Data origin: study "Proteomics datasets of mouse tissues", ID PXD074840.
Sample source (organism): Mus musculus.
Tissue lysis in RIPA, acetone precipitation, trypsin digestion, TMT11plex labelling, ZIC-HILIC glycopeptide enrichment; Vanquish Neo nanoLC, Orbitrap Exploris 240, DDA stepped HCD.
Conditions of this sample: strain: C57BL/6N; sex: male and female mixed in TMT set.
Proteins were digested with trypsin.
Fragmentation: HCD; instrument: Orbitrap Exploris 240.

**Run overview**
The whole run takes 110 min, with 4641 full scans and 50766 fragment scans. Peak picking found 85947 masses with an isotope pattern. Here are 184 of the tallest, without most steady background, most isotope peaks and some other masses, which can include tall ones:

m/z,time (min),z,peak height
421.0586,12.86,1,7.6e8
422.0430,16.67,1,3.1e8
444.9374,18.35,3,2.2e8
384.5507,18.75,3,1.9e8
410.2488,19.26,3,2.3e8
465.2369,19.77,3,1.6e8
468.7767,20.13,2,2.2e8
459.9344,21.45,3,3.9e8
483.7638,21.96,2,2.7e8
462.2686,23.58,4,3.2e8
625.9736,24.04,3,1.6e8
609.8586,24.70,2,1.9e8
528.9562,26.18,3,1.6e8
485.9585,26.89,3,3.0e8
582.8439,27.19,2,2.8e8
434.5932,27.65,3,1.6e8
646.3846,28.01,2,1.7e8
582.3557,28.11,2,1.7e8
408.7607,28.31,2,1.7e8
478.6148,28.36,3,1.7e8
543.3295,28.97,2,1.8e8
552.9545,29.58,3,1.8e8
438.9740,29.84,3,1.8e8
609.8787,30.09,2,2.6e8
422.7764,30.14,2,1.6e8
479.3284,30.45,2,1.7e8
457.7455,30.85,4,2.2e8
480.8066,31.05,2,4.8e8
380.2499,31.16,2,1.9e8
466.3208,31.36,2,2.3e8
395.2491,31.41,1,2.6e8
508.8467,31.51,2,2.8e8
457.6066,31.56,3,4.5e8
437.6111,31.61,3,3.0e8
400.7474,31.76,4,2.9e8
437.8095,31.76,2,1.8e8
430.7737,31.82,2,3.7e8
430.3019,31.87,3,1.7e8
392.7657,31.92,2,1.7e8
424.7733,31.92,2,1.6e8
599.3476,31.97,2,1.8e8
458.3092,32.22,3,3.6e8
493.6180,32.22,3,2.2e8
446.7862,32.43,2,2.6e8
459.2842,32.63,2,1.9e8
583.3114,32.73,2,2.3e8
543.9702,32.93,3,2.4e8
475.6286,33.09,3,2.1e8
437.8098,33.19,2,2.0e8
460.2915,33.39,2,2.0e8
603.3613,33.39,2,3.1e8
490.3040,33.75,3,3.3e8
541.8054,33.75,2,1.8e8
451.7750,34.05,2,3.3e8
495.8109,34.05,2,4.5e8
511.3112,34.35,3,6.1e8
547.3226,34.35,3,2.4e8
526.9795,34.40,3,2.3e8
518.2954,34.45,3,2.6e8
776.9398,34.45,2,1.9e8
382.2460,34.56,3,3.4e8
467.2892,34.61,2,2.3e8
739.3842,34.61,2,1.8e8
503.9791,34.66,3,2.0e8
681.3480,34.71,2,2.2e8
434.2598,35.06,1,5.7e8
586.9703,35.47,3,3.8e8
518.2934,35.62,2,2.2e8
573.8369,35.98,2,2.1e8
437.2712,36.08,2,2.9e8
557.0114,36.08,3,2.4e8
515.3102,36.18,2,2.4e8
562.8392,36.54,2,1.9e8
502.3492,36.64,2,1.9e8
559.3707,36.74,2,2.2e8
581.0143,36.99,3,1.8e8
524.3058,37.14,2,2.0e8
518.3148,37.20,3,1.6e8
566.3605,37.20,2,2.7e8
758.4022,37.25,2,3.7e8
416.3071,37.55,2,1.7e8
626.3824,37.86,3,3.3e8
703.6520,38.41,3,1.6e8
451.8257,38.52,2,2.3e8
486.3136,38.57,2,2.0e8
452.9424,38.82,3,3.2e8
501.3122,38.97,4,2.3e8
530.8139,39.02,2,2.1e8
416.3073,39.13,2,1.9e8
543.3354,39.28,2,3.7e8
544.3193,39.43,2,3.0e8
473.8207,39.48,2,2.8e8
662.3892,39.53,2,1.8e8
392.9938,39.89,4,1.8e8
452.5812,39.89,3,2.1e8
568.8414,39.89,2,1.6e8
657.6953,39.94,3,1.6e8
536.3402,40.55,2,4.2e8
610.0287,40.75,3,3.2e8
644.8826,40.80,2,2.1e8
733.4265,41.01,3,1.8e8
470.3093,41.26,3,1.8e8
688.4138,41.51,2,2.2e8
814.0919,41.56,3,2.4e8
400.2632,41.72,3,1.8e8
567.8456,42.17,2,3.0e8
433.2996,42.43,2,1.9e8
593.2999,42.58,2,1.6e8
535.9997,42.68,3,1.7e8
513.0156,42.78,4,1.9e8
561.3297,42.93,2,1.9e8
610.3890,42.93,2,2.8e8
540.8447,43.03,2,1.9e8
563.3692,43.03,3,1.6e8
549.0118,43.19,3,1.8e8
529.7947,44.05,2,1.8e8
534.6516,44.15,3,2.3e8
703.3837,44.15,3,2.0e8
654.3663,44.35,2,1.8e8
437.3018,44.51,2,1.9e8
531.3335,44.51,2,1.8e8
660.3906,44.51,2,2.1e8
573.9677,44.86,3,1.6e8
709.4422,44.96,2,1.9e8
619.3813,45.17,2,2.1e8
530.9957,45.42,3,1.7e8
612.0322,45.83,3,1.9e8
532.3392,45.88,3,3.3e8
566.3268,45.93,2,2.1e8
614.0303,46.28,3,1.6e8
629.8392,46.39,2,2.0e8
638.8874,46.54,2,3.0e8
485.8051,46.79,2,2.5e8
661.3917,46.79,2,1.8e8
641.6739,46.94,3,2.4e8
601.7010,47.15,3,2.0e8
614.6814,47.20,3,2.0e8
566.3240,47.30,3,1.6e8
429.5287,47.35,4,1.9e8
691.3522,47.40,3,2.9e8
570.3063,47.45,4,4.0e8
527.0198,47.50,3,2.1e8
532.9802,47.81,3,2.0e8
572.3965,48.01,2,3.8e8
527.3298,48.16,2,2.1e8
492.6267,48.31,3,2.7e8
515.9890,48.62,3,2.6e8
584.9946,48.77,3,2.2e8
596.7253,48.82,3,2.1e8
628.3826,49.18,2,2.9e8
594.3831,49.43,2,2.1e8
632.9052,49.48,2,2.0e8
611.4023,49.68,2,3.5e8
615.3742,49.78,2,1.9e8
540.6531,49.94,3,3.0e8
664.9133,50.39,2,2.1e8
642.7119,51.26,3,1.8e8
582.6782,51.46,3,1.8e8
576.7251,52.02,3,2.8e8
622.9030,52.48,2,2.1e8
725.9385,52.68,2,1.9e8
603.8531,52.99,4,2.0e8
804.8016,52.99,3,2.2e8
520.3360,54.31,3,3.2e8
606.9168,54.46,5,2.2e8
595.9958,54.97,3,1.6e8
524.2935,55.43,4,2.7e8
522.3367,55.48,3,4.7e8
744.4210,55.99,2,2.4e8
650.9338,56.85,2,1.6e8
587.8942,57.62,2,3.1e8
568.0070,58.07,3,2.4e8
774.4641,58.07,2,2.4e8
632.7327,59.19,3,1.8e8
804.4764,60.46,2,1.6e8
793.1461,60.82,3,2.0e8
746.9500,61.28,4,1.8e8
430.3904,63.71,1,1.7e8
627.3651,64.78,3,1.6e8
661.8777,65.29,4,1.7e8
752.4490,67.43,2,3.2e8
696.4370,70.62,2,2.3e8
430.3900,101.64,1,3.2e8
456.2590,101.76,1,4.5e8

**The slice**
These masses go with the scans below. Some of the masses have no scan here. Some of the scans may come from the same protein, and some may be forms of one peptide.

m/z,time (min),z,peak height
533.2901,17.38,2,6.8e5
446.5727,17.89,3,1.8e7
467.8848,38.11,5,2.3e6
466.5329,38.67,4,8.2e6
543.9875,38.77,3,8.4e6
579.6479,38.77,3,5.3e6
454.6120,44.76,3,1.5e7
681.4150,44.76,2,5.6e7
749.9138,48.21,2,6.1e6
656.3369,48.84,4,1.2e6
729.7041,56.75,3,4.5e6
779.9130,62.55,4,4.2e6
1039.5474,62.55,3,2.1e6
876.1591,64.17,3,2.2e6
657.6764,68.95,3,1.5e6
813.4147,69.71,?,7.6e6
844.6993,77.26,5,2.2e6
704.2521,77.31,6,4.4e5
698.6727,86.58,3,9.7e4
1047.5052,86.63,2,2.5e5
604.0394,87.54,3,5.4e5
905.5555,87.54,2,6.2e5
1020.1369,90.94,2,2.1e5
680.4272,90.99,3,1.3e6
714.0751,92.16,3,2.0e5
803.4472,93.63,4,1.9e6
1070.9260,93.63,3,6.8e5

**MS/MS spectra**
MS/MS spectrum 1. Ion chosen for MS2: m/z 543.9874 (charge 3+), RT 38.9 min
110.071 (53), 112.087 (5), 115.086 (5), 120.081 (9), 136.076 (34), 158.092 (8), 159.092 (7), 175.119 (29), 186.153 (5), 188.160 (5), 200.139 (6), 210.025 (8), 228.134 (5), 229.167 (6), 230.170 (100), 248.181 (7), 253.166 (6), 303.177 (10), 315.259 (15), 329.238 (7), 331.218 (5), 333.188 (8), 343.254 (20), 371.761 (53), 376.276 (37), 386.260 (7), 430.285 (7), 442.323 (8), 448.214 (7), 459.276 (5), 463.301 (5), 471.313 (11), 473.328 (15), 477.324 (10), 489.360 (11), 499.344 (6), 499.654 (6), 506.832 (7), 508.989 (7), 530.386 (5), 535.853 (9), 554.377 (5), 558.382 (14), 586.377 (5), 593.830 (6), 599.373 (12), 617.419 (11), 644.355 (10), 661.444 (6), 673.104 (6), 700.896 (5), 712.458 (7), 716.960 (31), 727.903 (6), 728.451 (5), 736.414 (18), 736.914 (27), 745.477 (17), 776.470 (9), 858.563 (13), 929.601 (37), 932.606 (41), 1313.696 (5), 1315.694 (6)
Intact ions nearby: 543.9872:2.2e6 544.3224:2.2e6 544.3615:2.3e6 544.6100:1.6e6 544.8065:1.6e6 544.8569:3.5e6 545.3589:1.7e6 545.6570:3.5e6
Assigned peaks: y1 +R = 175.119, y3 +GA = 303.177, y9++ = 593.830, y10++ +T = 644.355, b1 +(tmt)-L = 343.254, b6++ = 506.832, y1-NH3 = 158.092, a1 = 315.259, a3 = 473.328, Imm-R-NH3 = 112.087, Imm-W = 159.092, intact tag = 230.170
Best hit: (tmt)-LTGPGK(tmt)WEGAR (prob. 0.90)

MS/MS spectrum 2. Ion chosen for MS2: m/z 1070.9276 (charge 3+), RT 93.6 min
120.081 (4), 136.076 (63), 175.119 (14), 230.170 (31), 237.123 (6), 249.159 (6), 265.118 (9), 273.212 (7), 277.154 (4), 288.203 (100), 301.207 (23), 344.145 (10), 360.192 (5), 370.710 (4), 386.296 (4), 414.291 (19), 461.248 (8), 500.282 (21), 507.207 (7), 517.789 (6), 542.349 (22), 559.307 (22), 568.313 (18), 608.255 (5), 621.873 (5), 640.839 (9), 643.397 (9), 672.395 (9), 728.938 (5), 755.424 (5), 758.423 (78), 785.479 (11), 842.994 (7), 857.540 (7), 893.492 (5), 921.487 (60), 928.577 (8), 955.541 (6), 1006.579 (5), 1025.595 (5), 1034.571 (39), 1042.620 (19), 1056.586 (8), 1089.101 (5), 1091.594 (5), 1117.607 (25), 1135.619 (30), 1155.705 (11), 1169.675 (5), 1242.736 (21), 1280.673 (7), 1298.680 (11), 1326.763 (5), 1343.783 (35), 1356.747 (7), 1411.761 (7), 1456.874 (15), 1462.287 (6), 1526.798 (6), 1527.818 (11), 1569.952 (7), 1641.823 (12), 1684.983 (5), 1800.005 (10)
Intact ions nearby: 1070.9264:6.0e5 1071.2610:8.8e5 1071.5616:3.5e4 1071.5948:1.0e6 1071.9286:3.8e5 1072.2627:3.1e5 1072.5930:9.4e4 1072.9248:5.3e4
Assigned peaks: y1 +R = 175.119, y2 +L = 288.203, y4 +PD = 500.282, y5 +K(tmt) = 857.540, y6 +A = 928.577, y7 +N = 1042.620, y8 +I = 1155.705, y9 +S = 1242.736, y9++ = 621.873, y10 +T = 1343.783, y10++ = 672.395, y11 +L = 1456.874, y11++ = 728.938, y12 +L = 1569.952, y12++ = 785.479, y13 +D = 1684.983, y13++ = 842.994, y14 +D = 1800.005, y17++ +TYI = 1089.101, b1 +(tmt)-A = 301.207, b2 +L = 414.291, b3 +Q = 542.349, b4 +T = 643.397, b5 +D = 758.423, b6 +Y = 921.487, b7 +I = 1034.571, b8 +T = 1135.619, b9 +Y = 1298.680, b10 +I = 1411.761, b11 +D = 1526.798, b12 +D = 1641.823, b22++ = 1462.287, y7-NH3 = 1025.595, y10-NH3 = 1326.763, b8-H2O = 1117.607, b9-H2O = 1280.673, a1 = 273.212, a2 = 386.296, a6 = 893.492, a7 = 1006.579, int TY-CO = 237.123, int YI-CO = 249.159, int TY = 265.118, int YI = 277.154, int IDD = 344.145, int YIDD = 507.207, Imm-Y = 136.076, intact tag = 230.170
Best hit: (tmt)-ALQTDYITYIDDLLTSINAK(tmt)PDLR (prob. 0.99)

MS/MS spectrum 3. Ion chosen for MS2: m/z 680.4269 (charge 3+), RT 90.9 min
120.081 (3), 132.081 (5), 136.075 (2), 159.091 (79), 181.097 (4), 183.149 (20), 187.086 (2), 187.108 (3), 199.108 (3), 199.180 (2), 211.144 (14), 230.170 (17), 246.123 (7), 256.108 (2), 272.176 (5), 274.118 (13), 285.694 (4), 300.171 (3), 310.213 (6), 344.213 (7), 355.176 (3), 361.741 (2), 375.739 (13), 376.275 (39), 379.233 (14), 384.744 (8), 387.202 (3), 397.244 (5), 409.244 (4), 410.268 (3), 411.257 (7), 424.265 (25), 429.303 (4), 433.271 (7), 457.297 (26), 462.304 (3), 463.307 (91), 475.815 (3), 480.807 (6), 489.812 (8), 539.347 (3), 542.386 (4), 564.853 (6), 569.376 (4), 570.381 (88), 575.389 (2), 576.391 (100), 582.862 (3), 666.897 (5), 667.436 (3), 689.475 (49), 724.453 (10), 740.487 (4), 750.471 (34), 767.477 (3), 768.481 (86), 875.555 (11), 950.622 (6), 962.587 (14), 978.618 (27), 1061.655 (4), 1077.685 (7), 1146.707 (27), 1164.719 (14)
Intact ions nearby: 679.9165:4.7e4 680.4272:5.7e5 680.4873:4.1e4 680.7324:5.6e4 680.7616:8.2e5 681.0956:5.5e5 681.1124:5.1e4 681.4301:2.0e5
Assigned peaks: y1 +K(tmt) = 376.275, y2 +S = 463.307, y3 +I = 576.391, y4 +L = 689.475, y5 +W = 875.555, y6 +S = 962.587, y7 +V = 1061.655, b1 +(tmt)-N = 344.213, b2 +L = 457.297, b3 +L = 570.381, b4 +P = 667.436, b5 +T = 768.481, b7 +PI = 978.618, b8 +V = 1077.685, b9 +S = 1164.719, b5-H2O = 750.471, b9-H2O = 1146.707, a2 = 429.303, a3 = 542.386, a5 = 740.487, a7 = 950.622, int PT-H2O = 181.097, int LP-CO = 183.149, int VS = 187.108, int PT = 199.108, int LP = 211.144, int SW-CO = 246.123, int SW-H2O = 256.108, int WL-CO = 272.176, int SW = 274.118, int WL = 300.171, int PIV = 310.213, int SWL = 387.202, int PIVS = 397.244, int LPTP = 409.244, int TPIV = 411.257, Imm-W = 159.091, intact tag = 230.170
Best hit: (tmt)-NLLPTPIVSWLISK(tmt) (prob. 0.99)

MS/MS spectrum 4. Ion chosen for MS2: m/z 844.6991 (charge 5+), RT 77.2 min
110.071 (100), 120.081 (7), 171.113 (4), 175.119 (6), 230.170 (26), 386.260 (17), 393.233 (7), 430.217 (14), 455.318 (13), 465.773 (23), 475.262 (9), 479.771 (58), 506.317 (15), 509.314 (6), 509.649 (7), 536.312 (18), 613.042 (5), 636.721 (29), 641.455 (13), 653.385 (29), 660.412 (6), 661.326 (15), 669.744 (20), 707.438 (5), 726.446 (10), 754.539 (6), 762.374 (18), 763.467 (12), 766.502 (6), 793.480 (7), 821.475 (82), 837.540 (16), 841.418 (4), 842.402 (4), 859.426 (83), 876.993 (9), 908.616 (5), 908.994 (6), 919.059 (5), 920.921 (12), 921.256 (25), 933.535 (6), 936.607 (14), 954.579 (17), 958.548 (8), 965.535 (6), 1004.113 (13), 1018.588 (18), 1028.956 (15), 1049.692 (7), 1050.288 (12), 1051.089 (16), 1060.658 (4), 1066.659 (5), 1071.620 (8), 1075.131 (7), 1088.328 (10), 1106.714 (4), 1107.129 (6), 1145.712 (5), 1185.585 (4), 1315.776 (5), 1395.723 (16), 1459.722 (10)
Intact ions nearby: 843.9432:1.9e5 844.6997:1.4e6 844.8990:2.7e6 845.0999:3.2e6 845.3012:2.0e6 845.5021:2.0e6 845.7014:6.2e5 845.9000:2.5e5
Assigned peaks: y1 +R = 175.119, y4 +TQA = 475.262, y6 +GE = 661.326, y7 +T = 762.374, y8 +P = 859.426, y8++ = 430.217, y14 = 1459.722, y15++ +K(tmt) = 908.994, y16++ +I = 965.535, y19++ +IGL = 1107.129, y26+++ = 1050.288, b1 +(tmt)-Y = 393.233, b2 +I = 506.317, b3 +F = 653.385, b5 +PA = 821.475, b6++ +H = 479.771, b7 +L = 1071.620, b7++ = 536.312, b9++ +PK(tmt) = 763.467, b9+++ = 509.314, b12++ +PTL = 919.059, b12+++ = 613.042, b13++ +A = 954.579, b13+++ = 636.721, b14++ +V = 1004.113, b14+++ = 669.744, b15++ +I = 1060.658, b15+++ = 707.438, b16+++ +G = 726.446, b17++ +L = 1145.712, b19+++ +IK(tmt) = 920.921, y8-H2O = 841.418, y8-NH3 = 842.402, y12-CH4SO = 1185.585, y14-CH4SO = 1395.723, y15-CH4SO++ = 876.993, y16-CH4SO++ = 933.535, y19-CH4SO++ = 1075.131, a5 = 793.480, int AV = 171.113, int PK(tmt) = 455.318, int GLIK(tmt) = 641.455, int PK(tmt)PTL = 766.502, int PK(tmt)PTLA = 837.540, Imm-H = 110.071, Imm-F = 120.081, intact tag = 230.170, b9+++ M+1 = 509.649, b19+++ M+1 = 921.256
Best hit: (tmt)-YIFPAHLPK(tmt)PTLAVIGLIK(tmt)PLGSM(ox)VPTGETQAR (prob. 0.99)

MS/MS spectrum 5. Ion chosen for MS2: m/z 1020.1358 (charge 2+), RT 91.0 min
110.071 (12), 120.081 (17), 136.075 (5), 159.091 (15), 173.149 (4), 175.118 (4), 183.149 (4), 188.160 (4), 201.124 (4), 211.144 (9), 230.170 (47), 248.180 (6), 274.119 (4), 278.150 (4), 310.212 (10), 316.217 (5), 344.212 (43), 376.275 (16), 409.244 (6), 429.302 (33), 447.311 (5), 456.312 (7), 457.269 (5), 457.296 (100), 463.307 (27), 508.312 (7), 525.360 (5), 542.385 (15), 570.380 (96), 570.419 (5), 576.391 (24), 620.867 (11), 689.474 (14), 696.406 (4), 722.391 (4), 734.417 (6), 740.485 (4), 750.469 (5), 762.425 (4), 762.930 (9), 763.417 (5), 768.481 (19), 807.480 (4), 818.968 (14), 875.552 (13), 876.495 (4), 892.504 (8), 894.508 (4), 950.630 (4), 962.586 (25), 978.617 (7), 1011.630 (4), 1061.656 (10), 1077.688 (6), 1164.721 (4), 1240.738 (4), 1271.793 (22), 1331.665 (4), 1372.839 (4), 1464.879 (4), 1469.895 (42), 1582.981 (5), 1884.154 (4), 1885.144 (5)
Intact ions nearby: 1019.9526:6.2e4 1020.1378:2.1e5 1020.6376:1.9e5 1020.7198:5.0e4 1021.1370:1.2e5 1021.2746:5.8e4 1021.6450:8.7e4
The same neutral mass as scan 3, at another charge and at about the same time. The peaks in common include scan 3's b9, y1, y2, y3, y4, y5, y6 and y7.
Assigned peaks: y1 +K(tmt) = 376.275, y2 +S = 463.307, y3 +I = 576.391, y4 +L = 689.474, y5 +W = 875.552, y6 +S = 962.586, y7 +V = 1061.656, y9 +PI = 1271.793, y10 +T = 1372.839, y11 +P = 1469.895, y12 +L = 1582.981, b1 +(tmt)-N = 344.212, b2 +L = 457.296, b3 +L = 570.380, b5 +PT = 768.481, b7 +PI = 978.617, b8 +V = 1077.688, b9 +S = 1164.721, b5-H2O = 750.469, a1 = 316.217, a2 = 429.302, a3 = 542.385, a5 = 740.485, prec-NH3++ = 1011.630, int LP-CO = 183.149, int IS = 201.124, int LP = 211.144, int SW = 274.119, int PIV = 310.212, int LPTP = 409.244, int PTPIV = 508.312, int PIVSWL = 696.406, Imm-W = 159.091, intact tag = 230.170
Best hit: (tmt)-NLLPTPIVSWLISK(tmt) (prob. 0.99)

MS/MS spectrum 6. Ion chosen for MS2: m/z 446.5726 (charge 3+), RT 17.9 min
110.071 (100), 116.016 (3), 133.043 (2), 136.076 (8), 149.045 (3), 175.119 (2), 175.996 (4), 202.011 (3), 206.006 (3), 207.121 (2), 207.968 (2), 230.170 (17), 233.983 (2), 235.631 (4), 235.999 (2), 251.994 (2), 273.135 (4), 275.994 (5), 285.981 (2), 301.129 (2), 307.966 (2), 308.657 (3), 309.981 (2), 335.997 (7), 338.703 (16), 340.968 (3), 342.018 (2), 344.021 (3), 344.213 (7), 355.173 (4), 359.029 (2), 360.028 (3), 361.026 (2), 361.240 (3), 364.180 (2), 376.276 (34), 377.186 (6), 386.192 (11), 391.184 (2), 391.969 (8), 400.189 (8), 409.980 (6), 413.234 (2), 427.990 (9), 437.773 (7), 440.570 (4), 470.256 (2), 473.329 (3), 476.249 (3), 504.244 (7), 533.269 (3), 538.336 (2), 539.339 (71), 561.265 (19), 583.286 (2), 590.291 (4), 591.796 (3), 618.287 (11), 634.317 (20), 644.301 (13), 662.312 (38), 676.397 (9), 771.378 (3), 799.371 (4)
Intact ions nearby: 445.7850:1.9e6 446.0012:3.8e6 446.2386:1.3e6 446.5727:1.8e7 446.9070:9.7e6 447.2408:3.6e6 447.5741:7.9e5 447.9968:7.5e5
Assigned peaks: y1 +K(tmt) = 376.276, y2 +Y = 539.339, y3 +H = 676.397, y3++ = 338.703, b1 +(tmt)-N = 344.213, b2 +C(cam) = 504.244, b3 +G = 561.265, b4 +T = 662.312, b5 +H = 799.371, b5++ = 400.189, b4-H2O = 644.301, b5-H2O++ = 391.184, a2 = 476.249, a3 = 533.269, a4 = 634.317, a5 = 771.378, prec-H2O+++ = 440.570, int HY-CO = 273.135, int HY = 301.129, Imm-H = 110.071, Imm-C(cam) = 133.043, Imm-Y = 136.076, intact tag = 230.170
Best hit: (tmt)-NC(cam)GTHYK(tmt) (prob. 0.98)

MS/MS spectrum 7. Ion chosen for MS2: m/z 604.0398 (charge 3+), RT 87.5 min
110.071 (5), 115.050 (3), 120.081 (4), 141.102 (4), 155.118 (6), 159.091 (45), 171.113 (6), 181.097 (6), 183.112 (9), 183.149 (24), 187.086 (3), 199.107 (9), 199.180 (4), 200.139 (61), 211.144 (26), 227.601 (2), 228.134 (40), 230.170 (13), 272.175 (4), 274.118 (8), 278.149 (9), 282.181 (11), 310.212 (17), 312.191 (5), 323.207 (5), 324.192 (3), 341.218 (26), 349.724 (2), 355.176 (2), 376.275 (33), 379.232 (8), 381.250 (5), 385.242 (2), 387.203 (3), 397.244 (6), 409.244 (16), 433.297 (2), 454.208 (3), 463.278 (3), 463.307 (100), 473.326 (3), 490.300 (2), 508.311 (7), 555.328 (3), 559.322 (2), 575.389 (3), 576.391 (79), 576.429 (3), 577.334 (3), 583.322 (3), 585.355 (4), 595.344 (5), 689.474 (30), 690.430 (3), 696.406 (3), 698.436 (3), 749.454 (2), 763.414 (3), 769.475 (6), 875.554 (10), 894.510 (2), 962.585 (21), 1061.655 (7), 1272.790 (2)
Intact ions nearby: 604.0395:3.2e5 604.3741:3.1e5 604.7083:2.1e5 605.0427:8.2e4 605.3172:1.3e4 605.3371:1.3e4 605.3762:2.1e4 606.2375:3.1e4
Against scan 5, the neutral mass is about 229.16 Da lighter. Recurring here: scan 5's y1, y2, y3, y4, y5, y6 and y7. Moved by the same mass: scan 5's b2 to 228.134, b3 to 341.218, b7 to 749.454.
Assigned peaks: y1 +K(tmt) = 376.275, y2 +S = 463.307, y3 +I = 576.391, y4 +L = 689.474, y5 +W = 875.554, y6 +S = 962.585, y7 +V = 1061.655, b2 +NL = 228.134, b3 +L = 341.218, b7 = 749.454, b3-H2O = 323.207, b3-NH3 = 324.192, a2 = 200.139, int PT-CO = 171.113, int PT-H2O = 181.097, int LP-CO = 183.149, int PT = 199.107, int LP = 211.144, int SW = 274.118, int PIV = 310.212, int LPT = 312.191, int SWL = 387.203, int PIVS = 397.244, int LPTP = 409.244, int PTPIV = 508.311, int PIVSW = 583.322, int PTPIVS = 595.344, int PIVSWL = 696.406, Imm-W = 159.091, intact tag = 230.170
Best hit: NLLPTPIVSWLISK(tmt) (prob. 0.99)

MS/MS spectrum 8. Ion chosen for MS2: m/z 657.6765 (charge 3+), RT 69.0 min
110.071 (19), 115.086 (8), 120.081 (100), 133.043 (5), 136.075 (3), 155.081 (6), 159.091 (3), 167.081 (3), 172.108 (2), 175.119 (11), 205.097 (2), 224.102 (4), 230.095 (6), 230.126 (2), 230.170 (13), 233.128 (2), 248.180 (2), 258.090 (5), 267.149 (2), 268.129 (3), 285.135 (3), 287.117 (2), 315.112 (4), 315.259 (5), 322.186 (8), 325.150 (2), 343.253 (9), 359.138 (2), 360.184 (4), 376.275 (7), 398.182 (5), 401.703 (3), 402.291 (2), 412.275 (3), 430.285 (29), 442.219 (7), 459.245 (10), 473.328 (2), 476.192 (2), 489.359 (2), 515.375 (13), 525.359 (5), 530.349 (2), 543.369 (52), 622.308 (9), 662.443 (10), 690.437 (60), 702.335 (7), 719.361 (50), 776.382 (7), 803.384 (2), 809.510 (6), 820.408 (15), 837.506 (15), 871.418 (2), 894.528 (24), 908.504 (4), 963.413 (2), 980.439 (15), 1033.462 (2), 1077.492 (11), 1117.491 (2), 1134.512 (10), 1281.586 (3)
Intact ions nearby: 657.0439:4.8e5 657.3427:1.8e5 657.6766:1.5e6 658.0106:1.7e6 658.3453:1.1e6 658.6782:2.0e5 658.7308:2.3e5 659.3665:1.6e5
Assigned peaks: y1 +R = 175.119, y2 +F = 322.186, y3 +H = 459.245, y3++ = 230.126, y4 +Y = 622.308, y5 +P = 719.361, y5++ = 360.184, y6 +T = 820.408, y7 +C(cam) = 980.439, y8 +P = 1077.492, y9 +G = 1134.512, y10 +F = 1281.586, b1 +(tmt)-L = 343.253, b2 +S = 430.285, b3 +I = 543.369, b4 +F = 690.437, b5 +F = 837.506, b6 +G = 894.528, y3-NH3 = 442.219, y5-NH3 = 702.335, y6-NH3 = 803.384, y6-H2O++ = 401.703, y7-NH3 = 963.413, y9-NH3 = 1117.491, b2-H2O = 412.275, b3-H2O = 525.359, a1 = 315.259, a2 = 402.291, a3 = 515.375, a4 = 662.443, a5 = 809.510, int GP = 155.081, int FG = 205.097, int PC(cam)-CO = 230.095, int PC(cam) = 258.090, int HF = 285.135, int GPC(cam) = 315.112, int PC(cam)T = 359.138, int PYH = 398.182, Imm-H = 110.071, Imm-F = 120.081, Imm-C(cam) = 133.043, Imm-Y = 136.075, intact tag = 230.170
Best hit: (tmt)-LSIFFGPC(cam)TPYHFR (prob. 0.99)

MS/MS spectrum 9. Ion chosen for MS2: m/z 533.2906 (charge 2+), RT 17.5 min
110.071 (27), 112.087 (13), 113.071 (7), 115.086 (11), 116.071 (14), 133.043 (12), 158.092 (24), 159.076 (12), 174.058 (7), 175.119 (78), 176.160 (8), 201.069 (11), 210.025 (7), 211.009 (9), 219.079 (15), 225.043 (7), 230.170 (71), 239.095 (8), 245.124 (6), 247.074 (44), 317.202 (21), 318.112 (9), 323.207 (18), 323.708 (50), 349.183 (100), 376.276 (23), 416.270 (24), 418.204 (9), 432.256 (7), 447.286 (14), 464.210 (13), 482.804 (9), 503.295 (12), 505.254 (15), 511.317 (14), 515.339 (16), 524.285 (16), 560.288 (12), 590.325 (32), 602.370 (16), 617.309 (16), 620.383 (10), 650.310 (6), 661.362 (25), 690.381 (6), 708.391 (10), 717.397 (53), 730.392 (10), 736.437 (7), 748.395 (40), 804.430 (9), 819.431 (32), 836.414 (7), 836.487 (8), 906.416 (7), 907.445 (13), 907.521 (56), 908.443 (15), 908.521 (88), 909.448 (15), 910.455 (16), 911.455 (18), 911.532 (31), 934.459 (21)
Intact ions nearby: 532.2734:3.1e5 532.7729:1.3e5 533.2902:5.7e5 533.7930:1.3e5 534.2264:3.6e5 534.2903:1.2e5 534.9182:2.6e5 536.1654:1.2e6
Assigned peaks: y1 +R = 175.119, y3 +SS = 349.183, y4 +N(deam) = 464.210, y6 +VS = 650.310, b1 +(tmt)-S = 317.202, b2 +V = 416.270, b3 +V = 515.339, b4 +S = 602.370, b5 +N(deam) = 717.397, b6 +S = 804.430, y1-NH3 = 158.092, y2-NH3 = 245.124, prec-H2O++ = 524.285, Imm-R-NH3 = 112.087, intact tag = 230.170
Best hit: (tmt)-SVVSN(deam)SSR (prob. 0.99)

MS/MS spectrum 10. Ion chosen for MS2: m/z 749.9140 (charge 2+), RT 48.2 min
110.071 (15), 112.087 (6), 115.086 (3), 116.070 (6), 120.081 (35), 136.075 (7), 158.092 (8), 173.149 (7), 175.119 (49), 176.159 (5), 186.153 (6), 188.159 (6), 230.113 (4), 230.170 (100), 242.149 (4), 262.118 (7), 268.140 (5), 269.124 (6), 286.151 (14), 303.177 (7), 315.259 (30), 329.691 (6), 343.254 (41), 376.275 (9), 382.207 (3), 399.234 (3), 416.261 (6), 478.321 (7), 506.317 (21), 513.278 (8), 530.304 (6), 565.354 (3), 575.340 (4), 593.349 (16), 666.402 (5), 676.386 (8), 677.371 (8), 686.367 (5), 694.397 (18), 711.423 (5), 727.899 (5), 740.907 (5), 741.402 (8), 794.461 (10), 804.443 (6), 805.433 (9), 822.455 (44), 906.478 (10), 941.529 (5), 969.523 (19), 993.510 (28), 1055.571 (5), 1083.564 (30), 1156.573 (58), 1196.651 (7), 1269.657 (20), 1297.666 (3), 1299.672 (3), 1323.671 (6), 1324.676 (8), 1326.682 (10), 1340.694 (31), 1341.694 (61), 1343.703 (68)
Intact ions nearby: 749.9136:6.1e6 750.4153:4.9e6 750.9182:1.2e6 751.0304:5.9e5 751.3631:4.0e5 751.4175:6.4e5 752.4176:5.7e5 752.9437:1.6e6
Assigned peaks: y1 +R = 175.119, y2 +Q = 303.177, y3 +L = 416.261, y4 +N = 530.304, y5 +F = 677.371, y6 +Q = 805.433, y7 +T = 906.478, y8 +S = 993.510, y9 +Y = 1156.573, b1 +(tmt)-L = 343.254, b2 +Y = 506.317, b3 +S = 593.349, b4 +T = 694.397, b5 +Q = 822.455, b6 +F = 969.523, b7 +N = 1083.564, b8 +L = 1196.651, y1-NH3 = 158.092, y2-NH3 = 286.151, y3-NH3 = 399.234, y4-NH3 = 513.278, b3-H2O = 575.340, b4-H2O = 676.386, b5-H2O = 804.443, a1 = 315.259, a2 = 478.321, a3 = 565.354, a4 = 666.402, a5 = 794.461, a6 = 941.529, a7 = 1055.571, prec-H2O++ = 740.907, prec-NH3++ = 741.402, int TQ = 230.113, int LQ = 242.149, int FN = 262.118, Imm-R-NH3 = 112.087, Imm-F = 120.081, Imm-Y = 136.075, intact tag = 230.170
Best hit: (tmt)-LYSTQFNLQR (prob. 0.99)

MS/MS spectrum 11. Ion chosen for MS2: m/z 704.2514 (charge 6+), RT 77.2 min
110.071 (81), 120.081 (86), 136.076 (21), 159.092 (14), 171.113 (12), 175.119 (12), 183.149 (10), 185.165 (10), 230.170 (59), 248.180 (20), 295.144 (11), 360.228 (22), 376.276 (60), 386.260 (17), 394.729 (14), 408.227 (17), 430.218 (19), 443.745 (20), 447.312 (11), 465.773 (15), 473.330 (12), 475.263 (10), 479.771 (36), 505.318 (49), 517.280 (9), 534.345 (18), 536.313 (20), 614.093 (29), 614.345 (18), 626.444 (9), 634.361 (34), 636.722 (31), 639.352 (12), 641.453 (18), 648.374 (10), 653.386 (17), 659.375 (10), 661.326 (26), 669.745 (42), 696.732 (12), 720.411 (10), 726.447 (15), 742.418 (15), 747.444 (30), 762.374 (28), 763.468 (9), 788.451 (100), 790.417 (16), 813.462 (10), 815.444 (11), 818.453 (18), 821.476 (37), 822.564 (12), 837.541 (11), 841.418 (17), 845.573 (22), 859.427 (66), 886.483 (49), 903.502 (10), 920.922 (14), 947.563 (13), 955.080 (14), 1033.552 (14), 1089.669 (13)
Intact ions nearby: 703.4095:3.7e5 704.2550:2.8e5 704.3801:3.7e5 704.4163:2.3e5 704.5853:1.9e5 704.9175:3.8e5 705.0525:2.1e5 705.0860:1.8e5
Assigned peaks: y1 +R = 175.119, y4 +TQA = 475.263, y6 +GE = 661.326, y7 +T = 762.374, y8 +P = 859.427, y8++ = 430.218, b3 +(tmt)-YIF = 653.386, b5 +PA = 821.476, b6++ +H = 479.771, b7++ +L = 536.313, b9++ +PK(tmt) = 763.468, b13+++ = 636.722, b14+++ +V = 669.745, b16+++ +IG = 726.447, b19+++ +LIK(tmt) = 920.922, y8-H2O = 841.418, int GLIK(tmt) = 641.453, int PK(tmt)PTLA = 837.541, Imm-H = 110.071, Imm-F = 120.081, Imm-Y = 136.076, intact tag = 230.170
Best hit: (tmt)-YIFPAHLPK(tmt)PTLAVIGLIK(tmt)PLGSM(ox)VPTGETQAR with an M+1 precursor (prob. 0.85); else another sequence or form (prob. 0.15)

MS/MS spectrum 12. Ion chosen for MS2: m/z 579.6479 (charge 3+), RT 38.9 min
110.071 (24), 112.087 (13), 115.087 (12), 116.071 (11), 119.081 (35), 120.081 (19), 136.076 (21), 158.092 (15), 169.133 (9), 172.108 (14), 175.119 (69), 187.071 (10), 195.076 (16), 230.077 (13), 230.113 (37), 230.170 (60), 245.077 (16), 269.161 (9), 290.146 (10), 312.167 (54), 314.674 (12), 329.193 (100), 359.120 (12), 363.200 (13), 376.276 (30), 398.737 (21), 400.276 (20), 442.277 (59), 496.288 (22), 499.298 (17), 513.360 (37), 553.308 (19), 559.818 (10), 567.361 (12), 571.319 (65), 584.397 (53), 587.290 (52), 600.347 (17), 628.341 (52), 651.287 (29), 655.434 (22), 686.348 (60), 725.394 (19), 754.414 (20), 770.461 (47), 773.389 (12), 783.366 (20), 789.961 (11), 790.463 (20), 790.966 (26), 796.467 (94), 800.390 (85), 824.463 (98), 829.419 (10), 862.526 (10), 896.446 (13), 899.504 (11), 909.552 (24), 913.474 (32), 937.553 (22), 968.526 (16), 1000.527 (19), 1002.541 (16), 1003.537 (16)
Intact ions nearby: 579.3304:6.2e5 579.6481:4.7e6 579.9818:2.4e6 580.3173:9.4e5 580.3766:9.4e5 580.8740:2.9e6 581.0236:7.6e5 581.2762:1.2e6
Assigned peaks: y1 +R = 175.119, y3 +PG = 329.193, y4 +L = 442.277, y5 +E = 571.319, y6 +D = 686.348, y7 +N = 800.390, y8 +L = 913.474, y13++ = 754.414, b2 +TQ = 230.113, b4 +LR = 499.298, b5 +E = 628.341, b5++ = 314.674, b6 +P = 725.394, b6++ = 363.200, b7 +V = 824.463, b8 +L = 937.553, y1-NH3 = 158.092, y3-NH3 = 312.167, y5-H2O = 553.308, y7-NH3 = 783.366, y8-NH3 = 896.446, a5 = 600.347, a7 = 796.467, a8 = 909.552, int ND = 230.077, int DE = 245.077, int NDE = 359.120, int LREP = 496.288, Imm-R-NH3 = 112.087
Best hit: TQLREPVLNDELPGR (prob. 0.99)

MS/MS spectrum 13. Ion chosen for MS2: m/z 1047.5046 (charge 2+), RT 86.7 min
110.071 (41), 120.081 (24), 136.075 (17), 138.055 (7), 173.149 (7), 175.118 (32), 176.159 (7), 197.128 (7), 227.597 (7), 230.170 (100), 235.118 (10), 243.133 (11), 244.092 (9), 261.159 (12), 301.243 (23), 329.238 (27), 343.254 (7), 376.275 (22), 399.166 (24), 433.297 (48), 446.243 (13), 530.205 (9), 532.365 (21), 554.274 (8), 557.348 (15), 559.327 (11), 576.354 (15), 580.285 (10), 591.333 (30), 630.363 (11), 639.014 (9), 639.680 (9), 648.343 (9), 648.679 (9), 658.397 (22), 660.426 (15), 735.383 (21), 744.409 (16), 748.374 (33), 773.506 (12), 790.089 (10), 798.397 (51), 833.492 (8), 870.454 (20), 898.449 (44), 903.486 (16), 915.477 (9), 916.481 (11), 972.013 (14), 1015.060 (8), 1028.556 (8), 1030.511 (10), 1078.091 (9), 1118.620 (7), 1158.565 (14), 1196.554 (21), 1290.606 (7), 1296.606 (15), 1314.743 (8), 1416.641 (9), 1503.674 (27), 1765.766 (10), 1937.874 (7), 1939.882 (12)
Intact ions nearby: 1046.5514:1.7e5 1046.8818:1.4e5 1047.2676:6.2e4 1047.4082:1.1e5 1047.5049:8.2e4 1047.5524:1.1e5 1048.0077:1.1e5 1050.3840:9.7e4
Assigned peaks: y1 +R = 175.118, y4 +FMT = 554.274, y6 +MI = 798.397, y9 +PWD = 1196.554, y11 +GY = 1416.641, y12 +S = 1503.674, y14 +FD = 1765.766, b1 +(tmt)-V = 329.238, b3 +FD = 591.333, b5 +SG = 735.383, b6 +Y = 898.449, b9 +PWD = 1296.606, a1 = 301.243, a6 = 870.454, int PWD = 399.166, int PWDM = 530.205, Imm-F = 120.081, Imm-Y = 136.075, intact tag = 230.170
Best hit: (tmt)-VFDSGYPWDMIFMTR (prob. 0.99)

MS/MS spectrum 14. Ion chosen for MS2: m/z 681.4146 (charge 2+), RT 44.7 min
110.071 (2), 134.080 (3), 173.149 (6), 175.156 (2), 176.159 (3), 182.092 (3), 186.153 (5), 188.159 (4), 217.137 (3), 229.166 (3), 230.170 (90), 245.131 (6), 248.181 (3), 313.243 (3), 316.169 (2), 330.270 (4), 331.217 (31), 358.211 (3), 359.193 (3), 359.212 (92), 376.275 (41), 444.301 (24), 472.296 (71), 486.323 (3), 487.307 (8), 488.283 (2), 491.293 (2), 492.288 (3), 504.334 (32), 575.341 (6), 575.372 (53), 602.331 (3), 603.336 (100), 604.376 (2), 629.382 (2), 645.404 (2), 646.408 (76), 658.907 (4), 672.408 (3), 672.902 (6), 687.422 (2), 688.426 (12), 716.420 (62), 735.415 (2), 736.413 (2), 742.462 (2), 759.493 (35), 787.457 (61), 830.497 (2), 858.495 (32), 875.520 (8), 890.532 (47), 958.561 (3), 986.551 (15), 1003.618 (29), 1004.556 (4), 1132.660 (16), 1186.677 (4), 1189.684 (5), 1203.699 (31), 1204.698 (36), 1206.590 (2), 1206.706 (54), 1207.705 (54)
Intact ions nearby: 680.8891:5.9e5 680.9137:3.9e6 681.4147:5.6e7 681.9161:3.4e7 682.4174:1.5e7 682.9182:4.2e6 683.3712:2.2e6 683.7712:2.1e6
Assigned peaks: y1 +K(tmt) = 376.275, y2 +Q = 504.334, y3 +A = 575.372, y4 +A = 646.408, y5 +I = 759.493, y6 +M = 890.532, y7 +I = 1003.618, b1 +(tmt)-E = 359.212, b2 +I = 472.296, b3 +M = 603.336, b4 +I = 716.420, b5 +A = 787.457, b6 +A = 858.495, b7 +Q = 986.551, y2-H2O = 486.323, y2-NH3 = 487.307, y4-NH3 = 629.382, y5-NH3 = 742.462, a1 = 331.217, a2 = 444.301, a3 = 575.341, a4 = 688.426, a6 = 830.497, a7 = 958.561, prec-H2O++ = 672.408, prec-NH3++ = 672.902, int IM-CO = 217.137, int IM = 245.131, int MIA = 316.169, intact tag = 230.170
Best hit: (tmt)-EIMIAAQK(tmt) (prob. 0.99)

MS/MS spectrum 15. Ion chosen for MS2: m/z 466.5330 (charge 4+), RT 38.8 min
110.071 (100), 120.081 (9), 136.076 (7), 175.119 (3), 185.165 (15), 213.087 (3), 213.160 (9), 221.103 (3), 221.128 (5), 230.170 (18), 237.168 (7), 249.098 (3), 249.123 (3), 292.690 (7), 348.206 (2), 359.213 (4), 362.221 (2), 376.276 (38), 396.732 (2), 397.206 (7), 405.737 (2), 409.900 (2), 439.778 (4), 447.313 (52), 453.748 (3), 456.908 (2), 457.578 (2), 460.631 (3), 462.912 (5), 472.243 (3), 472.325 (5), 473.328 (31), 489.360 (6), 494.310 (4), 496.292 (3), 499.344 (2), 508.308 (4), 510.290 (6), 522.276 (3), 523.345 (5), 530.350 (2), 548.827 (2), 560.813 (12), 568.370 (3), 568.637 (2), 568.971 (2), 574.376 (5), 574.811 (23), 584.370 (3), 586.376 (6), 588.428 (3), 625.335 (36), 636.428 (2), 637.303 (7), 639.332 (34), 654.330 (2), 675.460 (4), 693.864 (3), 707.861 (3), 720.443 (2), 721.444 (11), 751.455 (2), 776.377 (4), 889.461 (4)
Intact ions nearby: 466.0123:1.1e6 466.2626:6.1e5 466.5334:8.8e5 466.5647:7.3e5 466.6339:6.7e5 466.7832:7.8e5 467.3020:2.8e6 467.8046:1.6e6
Assigned peaks: y1 +K(tmt) = 376.276, y2 +F = 523.345, y3 +I = 636.428, y4 +D = 751.455, b3++ +(tmt)-QYK(tmt) = 439.778, b4++ +H = 508.308, b6+++ +PD = 409.900, Imm-H = 110.071, Imm-F = 120.081, Imm-Y = 136.076, intact tag = 230.170
Best hit: (tmt)-QYK(tmt)HPDIFK(tmt) (prob. 0.99)

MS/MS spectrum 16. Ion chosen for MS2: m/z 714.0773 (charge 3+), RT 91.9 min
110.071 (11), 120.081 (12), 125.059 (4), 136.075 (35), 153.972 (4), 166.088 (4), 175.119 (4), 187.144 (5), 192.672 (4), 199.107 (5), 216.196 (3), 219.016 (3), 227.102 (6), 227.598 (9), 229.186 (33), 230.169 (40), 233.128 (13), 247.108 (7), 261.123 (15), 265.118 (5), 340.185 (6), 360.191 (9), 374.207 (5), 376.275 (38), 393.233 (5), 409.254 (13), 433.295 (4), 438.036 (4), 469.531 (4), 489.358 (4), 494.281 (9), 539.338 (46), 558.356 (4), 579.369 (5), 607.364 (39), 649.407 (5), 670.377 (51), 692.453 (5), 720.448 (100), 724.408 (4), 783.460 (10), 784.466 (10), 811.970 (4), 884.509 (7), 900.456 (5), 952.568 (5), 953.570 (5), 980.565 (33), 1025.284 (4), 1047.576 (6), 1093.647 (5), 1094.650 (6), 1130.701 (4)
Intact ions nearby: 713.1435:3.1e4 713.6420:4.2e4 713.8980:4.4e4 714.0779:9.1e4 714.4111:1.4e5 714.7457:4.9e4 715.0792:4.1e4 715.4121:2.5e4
Assigned peaks: y1 +K(tmt) = 376.275, y2 +Y = 539.338, y3 +M = 670.377, y4 +L = 783.460, y5 +T = 884.509, y6 +Y = 1047.576, b1 +(tmt)-Y = 393.233, b2 +T = 494.281, b3 +L = 607.364, b4 +L = 720.448, b6 +PY = 980.565, b7 +L = 1093.647, a3 = 579.369, a4 = 692.453, a6 = 952.568, int PY-CO = 233.128, int YT-H2O = 247.108, int PY = 261.123, int YT = 265.118, int LPY = 374.207, Imm-Y = 136.075, intact tag = 230.169, y4 M+1 = 784.466, a6 M+1 = 953.570, b7 M+1 = 1094.650
Best hit: (tmt)-YTLLPYLYTLMYK(tmt) (prob. 0.99)

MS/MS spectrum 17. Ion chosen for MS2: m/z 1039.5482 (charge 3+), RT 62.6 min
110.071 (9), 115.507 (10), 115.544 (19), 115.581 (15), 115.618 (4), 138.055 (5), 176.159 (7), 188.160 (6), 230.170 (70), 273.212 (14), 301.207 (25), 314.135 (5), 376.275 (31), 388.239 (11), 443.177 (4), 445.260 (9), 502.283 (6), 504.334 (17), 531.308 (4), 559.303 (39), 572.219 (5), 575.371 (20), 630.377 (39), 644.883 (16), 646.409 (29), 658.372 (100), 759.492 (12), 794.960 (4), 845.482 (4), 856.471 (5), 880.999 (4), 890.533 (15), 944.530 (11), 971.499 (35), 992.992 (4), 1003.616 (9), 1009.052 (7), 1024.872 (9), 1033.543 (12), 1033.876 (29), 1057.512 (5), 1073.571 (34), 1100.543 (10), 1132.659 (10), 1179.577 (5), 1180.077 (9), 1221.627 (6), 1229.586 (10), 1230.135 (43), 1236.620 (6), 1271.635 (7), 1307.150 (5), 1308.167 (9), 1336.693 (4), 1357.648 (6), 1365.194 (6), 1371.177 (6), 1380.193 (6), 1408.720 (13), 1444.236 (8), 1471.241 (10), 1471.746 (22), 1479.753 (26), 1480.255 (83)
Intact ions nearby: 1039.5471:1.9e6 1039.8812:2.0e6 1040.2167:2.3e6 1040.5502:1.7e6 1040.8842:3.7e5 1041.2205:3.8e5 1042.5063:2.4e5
Compared with scan 14, the neutral mass is about 1754.81 Da heavier. The peaks in common include that scan's y1, y2, y3, y4, y5, y6 and y7.
Assigned peaks: y1 +K(tmt) = 376.275, y2 +Q = 504.334, y3 +A = 575.371, y4 +A = 646.409, y5 +I = 759.492, y6 +M = 890.533, y7 +I = 1003.616, y8 +E = 1132.659, y9++ +R = 644.883, y15++ = 944.530, y16++ +E = 1009.052, y17++ +E = 1073.571, y20++ +PTD = 1230.135, y23++ +GGV = 1336.693, y24++ +G = 1365.194, y25++ +S = 1408.720, b1 +(tmt)-A = 301.207, b2 +S = 388.239, b3 +G = 445.260, b4 +G = 502.283, b5 +G = 559.303, b6 +V = 658.372, b8 +PT = 856.471, b9 +D = 971.499, b10 +E = 1100.543, b11 +E = 1229.586, b12 +Q = 1357.648, b18++ = 992.992, b19++ +E = 1057.512, b21++ +IM = 1179.577, b23++ +IA = 1271.635, b24++ +A = 1307.150, b25++ +Q = 1371.177, y20-NH3++ = 1221.627, a1 = 273.212, a5 = 531.308, a6 = 630.377, prec-H2O+++ = 1033.543, prec-NH3+++ = 1033.876, int PTD = 314.135, int PTDE = 443.177, int PTDEE = 572.219, intact tag = 230.170, b21++ M+1 = 1180.077
Best hit: (tmt)-ASGGGVPTDEEQATGLEREIMIAAQK(tmt) (prob. 0.99)

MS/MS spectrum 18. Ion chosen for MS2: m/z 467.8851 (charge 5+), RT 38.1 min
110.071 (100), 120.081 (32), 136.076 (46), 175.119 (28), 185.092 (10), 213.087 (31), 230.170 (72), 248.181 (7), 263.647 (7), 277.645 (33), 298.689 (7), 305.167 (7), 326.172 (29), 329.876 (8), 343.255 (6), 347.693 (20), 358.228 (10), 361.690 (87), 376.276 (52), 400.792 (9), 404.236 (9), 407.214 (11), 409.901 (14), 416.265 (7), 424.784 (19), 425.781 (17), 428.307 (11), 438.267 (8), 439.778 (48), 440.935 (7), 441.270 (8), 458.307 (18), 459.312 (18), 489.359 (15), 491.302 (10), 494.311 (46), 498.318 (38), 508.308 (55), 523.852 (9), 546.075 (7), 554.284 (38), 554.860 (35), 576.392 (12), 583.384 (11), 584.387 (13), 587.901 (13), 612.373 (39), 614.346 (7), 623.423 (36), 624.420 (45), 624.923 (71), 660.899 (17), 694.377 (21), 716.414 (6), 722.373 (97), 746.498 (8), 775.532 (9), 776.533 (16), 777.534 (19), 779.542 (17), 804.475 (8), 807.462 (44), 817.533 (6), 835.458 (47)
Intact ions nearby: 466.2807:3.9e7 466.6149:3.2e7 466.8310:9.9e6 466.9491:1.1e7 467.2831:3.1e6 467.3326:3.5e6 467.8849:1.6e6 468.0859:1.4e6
Against scan 15, this peptide measures about 472.29 Da heavier. The peaks in common include that scan's b3++, b4++, b6+++ and y1.
Assigned peaks: y1 +K(tmt) = 376.276, y2 +D = 491.302, y3++ +K(tmt) = 424.784, y4++ +F = 498.318, y5++ +I = 554.860, y6++ +D = 612.373, y7++ +P = 660.899, y7+++ = 440.935, b1 +(tmt)-Q = 358.228, b3++ +YK(tmt) = 439.778, b4++ +H = 508.308, b6++ +PD = 614.346, b6+++ = 409.901, int PDI = 326.172, Imm-H = 110.071, Imm-F = 120.081, Imm-Y = 136.076, intact tag = 230.170, y7+++ M+1 = 441.270
Best hit: (tmt)-QYK(tmt)HPDIFK(tmt)DK(tmt) (prob. 0.99)

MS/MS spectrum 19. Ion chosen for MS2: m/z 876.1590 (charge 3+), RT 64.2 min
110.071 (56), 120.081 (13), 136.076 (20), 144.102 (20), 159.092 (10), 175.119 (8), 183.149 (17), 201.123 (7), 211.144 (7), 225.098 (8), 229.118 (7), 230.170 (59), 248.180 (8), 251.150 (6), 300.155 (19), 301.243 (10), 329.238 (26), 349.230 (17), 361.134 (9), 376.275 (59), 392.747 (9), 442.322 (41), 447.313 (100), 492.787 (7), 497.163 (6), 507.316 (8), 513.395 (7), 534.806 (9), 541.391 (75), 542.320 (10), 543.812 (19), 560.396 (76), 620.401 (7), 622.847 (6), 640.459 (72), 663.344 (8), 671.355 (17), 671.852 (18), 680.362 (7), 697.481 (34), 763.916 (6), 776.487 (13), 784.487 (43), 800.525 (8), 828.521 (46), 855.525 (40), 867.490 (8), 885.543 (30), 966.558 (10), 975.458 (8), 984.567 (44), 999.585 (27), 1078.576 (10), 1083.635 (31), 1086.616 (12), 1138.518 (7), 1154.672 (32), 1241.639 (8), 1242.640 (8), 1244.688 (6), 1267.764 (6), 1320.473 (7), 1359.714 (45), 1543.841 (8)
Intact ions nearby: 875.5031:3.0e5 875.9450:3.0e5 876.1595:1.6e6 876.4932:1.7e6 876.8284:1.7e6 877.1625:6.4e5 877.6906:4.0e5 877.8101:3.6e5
Assigned peaks: y1 +K(tmt) = 376.275, y2 +A = 447.313, y3 +L = 560.396, y4++ +H = 349.230, y5 +S = 784.487, y5++ = 392.747, y6 +A = 855.525, y7 +E = 984.567, y7++ = 492.787, y8 +V = 1083.635, y8++ = 542.320, y9 +A = 1154.672, y10 +I = 1267.764, b1 +(tmt)-V = 329.238, b2 +L = 442.322, b3 +V = 541.391, b4 +V = 640.459, b5 +G = 697.481, b6 +M = 828.521, b7 +G = 885.543, b8 +N = 999.585, b9 +S = 1086.616, b11 +GT = 1244.688, b12 +D = 1359.714, b14 +IA = 1543.841, y7-H2O = 966.558, a1 = 301.243, a3 = 513.395, a6 = 800.525, int DI-CO = 201.123, int SH = 225.098, int DI = 229.118, int HL = 251.150, int DIA = 300.155, int SGTD = 361.134, Imm-H = 110.071, intact tag = 230.170
Best hit: (tmt)-VLVVGMGNSGTDIAVEASHLAK(tmt) (prob. 0.99)

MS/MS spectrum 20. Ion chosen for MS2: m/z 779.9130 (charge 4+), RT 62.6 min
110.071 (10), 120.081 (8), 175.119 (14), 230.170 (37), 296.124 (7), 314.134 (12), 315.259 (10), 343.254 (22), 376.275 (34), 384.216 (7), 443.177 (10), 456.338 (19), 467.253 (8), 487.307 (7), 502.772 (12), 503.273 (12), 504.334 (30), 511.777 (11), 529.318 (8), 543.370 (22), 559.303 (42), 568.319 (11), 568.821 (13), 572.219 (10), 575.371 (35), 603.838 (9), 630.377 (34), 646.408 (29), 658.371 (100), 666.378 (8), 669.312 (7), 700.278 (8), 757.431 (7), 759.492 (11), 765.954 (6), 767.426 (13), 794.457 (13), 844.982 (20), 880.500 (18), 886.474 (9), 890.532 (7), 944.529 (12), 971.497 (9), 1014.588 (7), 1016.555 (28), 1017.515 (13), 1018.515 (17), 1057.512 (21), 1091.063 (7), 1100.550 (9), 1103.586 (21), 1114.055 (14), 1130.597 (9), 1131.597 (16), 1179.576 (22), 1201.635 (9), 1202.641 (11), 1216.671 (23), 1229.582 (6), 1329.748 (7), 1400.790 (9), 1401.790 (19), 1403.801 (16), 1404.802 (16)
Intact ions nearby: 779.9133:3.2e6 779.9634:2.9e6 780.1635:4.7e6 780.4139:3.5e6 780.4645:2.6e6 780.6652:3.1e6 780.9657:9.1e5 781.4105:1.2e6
The same neutral mass as scan 17, in a different charge state and at about the same time. Shared peaks include that scan's b21++, y1, y2, y3, y4, y5, y6 and y15++.
Assigned peaks: y1 +K(tmt) = 376.275, y2 +Q = 504.334, y3 +A = 575.371, y4 +A = 646.408, y5 +I = 759.492, y6 +M = 890.532, y11++ = 765.954, y12++ +G = 794.457, y13++ +T = 844.982, y14++ +A = 880.500, y15++ +Q = 944.529, b5 = 559.303, b6 +V = 658.371, b9 +PTD = 971.497, b10 +E = 1100.550, b11 +E = 1229.582, b19++ = 1057.512, b20++ +I = 1114.055, b21++ +M = 1179.576, y2-NH3 = 487.307, y11-NH3++ = 757.431, a6 = 630.377, int PTD-H2O = 296.124, int PTD = 314.134, int PTDE = 443.177, int PTDEE = 572.219, int PTDEEQ = 700.278, intact tag = 230.170
Best hit: (tmt)-ASGGGVPTDEEQATGLEREIMIAAQK(tmt) (prob. 0.99)

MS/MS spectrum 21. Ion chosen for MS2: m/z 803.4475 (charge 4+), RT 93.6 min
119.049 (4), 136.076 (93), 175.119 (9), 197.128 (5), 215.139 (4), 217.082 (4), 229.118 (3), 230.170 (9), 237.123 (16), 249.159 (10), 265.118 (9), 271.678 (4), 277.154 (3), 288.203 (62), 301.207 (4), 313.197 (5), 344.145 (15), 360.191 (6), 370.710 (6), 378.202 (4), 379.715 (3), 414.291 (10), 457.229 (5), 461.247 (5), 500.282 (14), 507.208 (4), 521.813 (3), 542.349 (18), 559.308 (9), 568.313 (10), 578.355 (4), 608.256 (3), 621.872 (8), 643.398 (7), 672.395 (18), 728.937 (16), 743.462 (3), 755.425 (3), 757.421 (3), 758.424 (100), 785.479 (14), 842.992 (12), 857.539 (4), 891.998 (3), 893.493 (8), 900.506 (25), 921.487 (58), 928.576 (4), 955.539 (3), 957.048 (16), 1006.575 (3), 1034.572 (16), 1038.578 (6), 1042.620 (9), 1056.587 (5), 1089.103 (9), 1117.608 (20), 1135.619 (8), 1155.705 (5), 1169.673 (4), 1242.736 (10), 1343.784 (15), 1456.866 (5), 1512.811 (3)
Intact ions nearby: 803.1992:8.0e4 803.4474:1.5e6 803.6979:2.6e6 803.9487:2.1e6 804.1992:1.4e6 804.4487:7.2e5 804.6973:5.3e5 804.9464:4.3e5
The same neutral mass as scan 2, in a different charge state and at about the same time. Recurring here: that scan's y9++, y10, y10++, y11, y11++, y12++, y13++ and y17++.
Assigned peaks: y1 +R = 175.119, y2 +L = 288.203, y4 +PD = 500.282, y5 +K(tmt) = 857.539, y6 +A = 928.576, y7 +N = 1042.620, y7++ = 521.813, y8 +I = 1155.705, y8++ = 578.355, y9 +S = 1242.736, y9++ = 621.872, y10 +T = 1343.784, y10++ = 672.395, y11 +L = 1456.866, y11++ = 728.937, y12++ +L = 785.479, y13++ +D = 842.992, y14++ +D = 900.506, y15++ +I = 957.048, y16++ +Y = 1038.578, y17++ +T = 1089.103, b1 +(tmt)-A = 301.207, b2 +L = 414.291, b3 +Q = 542.349, b4 +T = 643.398, b5 +D = 758.424, b6 +Y = 921.487, b7 +I = 1034.572, b8 +T = 1135.619, y14-NH3++ = 891.998, b8-H2O = 1117.608, a6 = 893.493, a7 = 1006.575, int IT-H2O = 197.128, int IT = 215.139, int TD = 217.082, int ID = 229.118, int TY-CO = 237.123, int YI-CO = 249.159, int TY = 265.118, int YI = 277.154, int IDD = 344.145, int YIT-H2O = 360.191, int YIT = 378.202, int IDDL = 457.229, int YIDD = 507.208, Imm-Y = 136.076, intact tag = 230.170
Best hit: (tmt)-ALQTDYITYIDDLLTSINAK(tmt)PDLR (prob. 0.99)

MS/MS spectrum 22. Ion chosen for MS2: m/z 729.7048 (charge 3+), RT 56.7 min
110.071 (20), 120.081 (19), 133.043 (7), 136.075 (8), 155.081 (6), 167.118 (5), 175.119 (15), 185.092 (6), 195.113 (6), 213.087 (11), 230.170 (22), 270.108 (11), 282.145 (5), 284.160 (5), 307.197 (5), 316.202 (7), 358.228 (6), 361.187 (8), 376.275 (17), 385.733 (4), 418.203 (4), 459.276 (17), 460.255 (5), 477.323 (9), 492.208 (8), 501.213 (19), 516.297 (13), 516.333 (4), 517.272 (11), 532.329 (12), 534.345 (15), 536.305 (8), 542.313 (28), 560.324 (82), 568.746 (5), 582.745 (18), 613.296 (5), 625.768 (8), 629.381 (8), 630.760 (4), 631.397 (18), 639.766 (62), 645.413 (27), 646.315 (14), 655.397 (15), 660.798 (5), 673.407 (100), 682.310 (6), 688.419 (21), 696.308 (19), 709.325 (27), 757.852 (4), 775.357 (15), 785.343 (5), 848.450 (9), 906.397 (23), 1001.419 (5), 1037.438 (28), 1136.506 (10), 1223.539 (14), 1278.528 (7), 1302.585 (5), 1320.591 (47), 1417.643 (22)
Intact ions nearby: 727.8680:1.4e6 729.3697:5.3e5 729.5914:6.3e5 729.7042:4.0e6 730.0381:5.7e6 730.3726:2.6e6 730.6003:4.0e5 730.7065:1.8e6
Assigned peaks: y1 +R = 175.119, y3 +NE = 418.203, y4 +V = 517.272, y5 +E = 646.315, y6 +E = 775.357, y7 +M = 906.397, y8 +M = 1037.438, y9 +V = 1136.506, y10 +S = 1223.539, y11 +P = 1320.591, y11++ = 660.798, y12 +P = 1417.643, y12++ = 709.325, y13++ +P = 757.852, b2 +(tmt)-GA = 358.228, b3 +T = 459.276, b4 +T = 560.324, b5 +L = 673.407, y11-H2O = 1302.585, b4-H2O = 542.313, b5-H2O = 655.397, a4 = 532.329, a5 = 645.413, int PP-CO = 167.118, int PS = 185.092, int PP = 195.113, int PPS = 282.145, int PSV = 284.160, intact tag = 230.170
Best hit: (tmt)-GATTLPPPSVMMEEVNER (prob. 0.99)

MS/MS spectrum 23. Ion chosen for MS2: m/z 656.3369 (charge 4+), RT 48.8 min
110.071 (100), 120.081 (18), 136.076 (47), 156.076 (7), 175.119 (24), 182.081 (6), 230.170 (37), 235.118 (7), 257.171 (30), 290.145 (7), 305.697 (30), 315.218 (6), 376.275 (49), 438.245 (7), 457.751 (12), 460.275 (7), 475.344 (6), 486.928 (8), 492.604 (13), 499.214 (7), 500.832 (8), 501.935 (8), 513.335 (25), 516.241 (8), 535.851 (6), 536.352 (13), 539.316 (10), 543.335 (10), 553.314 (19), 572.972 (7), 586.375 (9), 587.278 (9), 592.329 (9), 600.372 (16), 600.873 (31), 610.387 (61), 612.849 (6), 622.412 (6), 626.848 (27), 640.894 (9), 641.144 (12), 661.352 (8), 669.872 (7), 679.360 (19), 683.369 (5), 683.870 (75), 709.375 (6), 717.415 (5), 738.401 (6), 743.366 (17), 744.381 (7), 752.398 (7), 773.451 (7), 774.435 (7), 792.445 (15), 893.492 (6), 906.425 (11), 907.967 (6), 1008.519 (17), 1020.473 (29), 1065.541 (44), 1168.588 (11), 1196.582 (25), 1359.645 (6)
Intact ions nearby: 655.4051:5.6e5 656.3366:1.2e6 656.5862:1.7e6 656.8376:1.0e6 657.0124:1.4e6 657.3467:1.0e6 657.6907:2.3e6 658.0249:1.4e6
Assigned peaks: y1 +R = 175.119, y2 +D = 290.145, y4 +PE = 516.241, y5 +A = 587.278, y7 +GV = 743.366, y8 +Y = 906.425, y9 +N = 1020.473, b4++ = 460.275, b5++ +W = 553.314, b6++ +F = 626.848, b7++ +N = 683.870, b8++ +H = 752.398, b8+++ = 501.935, b10+++ +VN = 572.972, b13+++ +YGV = 679.360, y4-NH3 = 499.214, Imm-H = 110.071, Imm-F = 120.081, Imm-Y = 136.076, intact tag = 230.170
Best hit: (tmt)-K(tmt)MNSWFNHVNYGVAPEDR (prob. 0.99)

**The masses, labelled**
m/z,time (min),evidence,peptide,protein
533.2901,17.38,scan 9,(tmt)-SVVSN(deam)SSR,Fmo1
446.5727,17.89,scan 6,(tmt)-NC(cam)GTHYK(tmt),Cox5b
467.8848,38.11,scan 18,(tmt)-QYK(tmt)HPDIFK(tmt)DK(tmt),Fmo1
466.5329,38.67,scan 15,(tmt)-QYK(tmt)HPDIFK(tmt),Fmo1
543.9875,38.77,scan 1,(tmt)-LTGPGK(tmt)WEGAR,Fmo1
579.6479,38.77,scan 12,TQLREPVLNDELPGR,Fmo1
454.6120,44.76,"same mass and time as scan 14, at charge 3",(tmt)-EIMIAAQK(tmt),Cox5b
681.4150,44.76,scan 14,(tmt)-EIMIAAQK(tmt),Cox5b
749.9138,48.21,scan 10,(tmt)-LYSTQFNLQR,Fmo1
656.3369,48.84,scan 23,(tmt)-K(tmt)MNSWFNHVNYGVAPEDR,Fmo1
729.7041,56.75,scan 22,(tmt)-GATTLPPPSVMMEEVNER,Fmo1
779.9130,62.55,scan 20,(tmt)-ASGGGVPTDEEQATGLEREIMIAAQK(tmt),Cox5b
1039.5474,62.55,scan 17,(tmt)-ASGGGVPTDEEQATGLEREIMIAAQK(tmt),Cox5b
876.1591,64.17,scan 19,(tmt)-VLVVGMGNSGTDIAVEASHLAK(tmt),Fmo1
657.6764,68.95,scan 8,(tmt)-LSIFFGPC(cam)TPYHFR,Fmo1
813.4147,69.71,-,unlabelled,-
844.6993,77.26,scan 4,(tmt)-YIFPAHLPK(tmt)PTLAVIGLIK(tmt)PLGSM(ox)VPTGETQAR,Fmo1
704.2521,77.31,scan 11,(tmt)-YIFPAHLPK(tmt)PTLAVIGLIK(tmt)PLGSM(ox)VPTGETQAR with an M+1 precursor,Fmo1
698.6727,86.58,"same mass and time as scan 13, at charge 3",(tmt)-VFDSGYPWDMIFMTR,Fmo1
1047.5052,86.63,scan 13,(tmt)-VFDSGYPWDMIFMTR,Fmo1
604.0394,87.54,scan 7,NLLPTPIVSWLISK(tmt),Fmo1
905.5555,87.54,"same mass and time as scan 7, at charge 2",NLLPTPIVSWLISK(tmt),Fmo1
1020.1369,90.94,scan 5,(tmt)-NLLPTPIVSWLISK(tmt),Fmo1
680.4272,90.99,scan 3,(tmt)-NLLPTPIVSWLISK(tmt),Fmo1
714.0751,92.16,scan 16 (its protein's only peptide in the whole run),(tmt)-YTLLPYLYTLMYK(tmt),Mgam (rests on one peptide)
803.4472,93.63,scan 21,(tmt)-ALQTDYITYIDDLLTSINAK(tmt)PDLR,Fmo1
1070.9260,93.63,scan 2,(tmt)-ALQTDYITYIDDLLTSINAK(tmt)PDLR,Fmo1

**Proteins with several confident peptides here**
- Scans 1, 2, 3, 4, 5, 7, 8, 9, 10, 11, 12, 13, 15, 18, 19, 21, 22 and 23: 14 peptides of Flavin-containing monooxygenase 1 (Fmo1, P50285). These scans cover residues 57-64, 93-102, 175-185, 187-208, 224-238, 245-291, 355-387, 395-412, 427-450 and 461-485 of its 532 residues.
- Scans 6, 14, 17 and 20: 3 peptides of Cytochrome c oxidase subunit 5B, mitochondrial (Cox5b, P19536). These scans cover residues 31-56 and 114-120 of its 128 residues.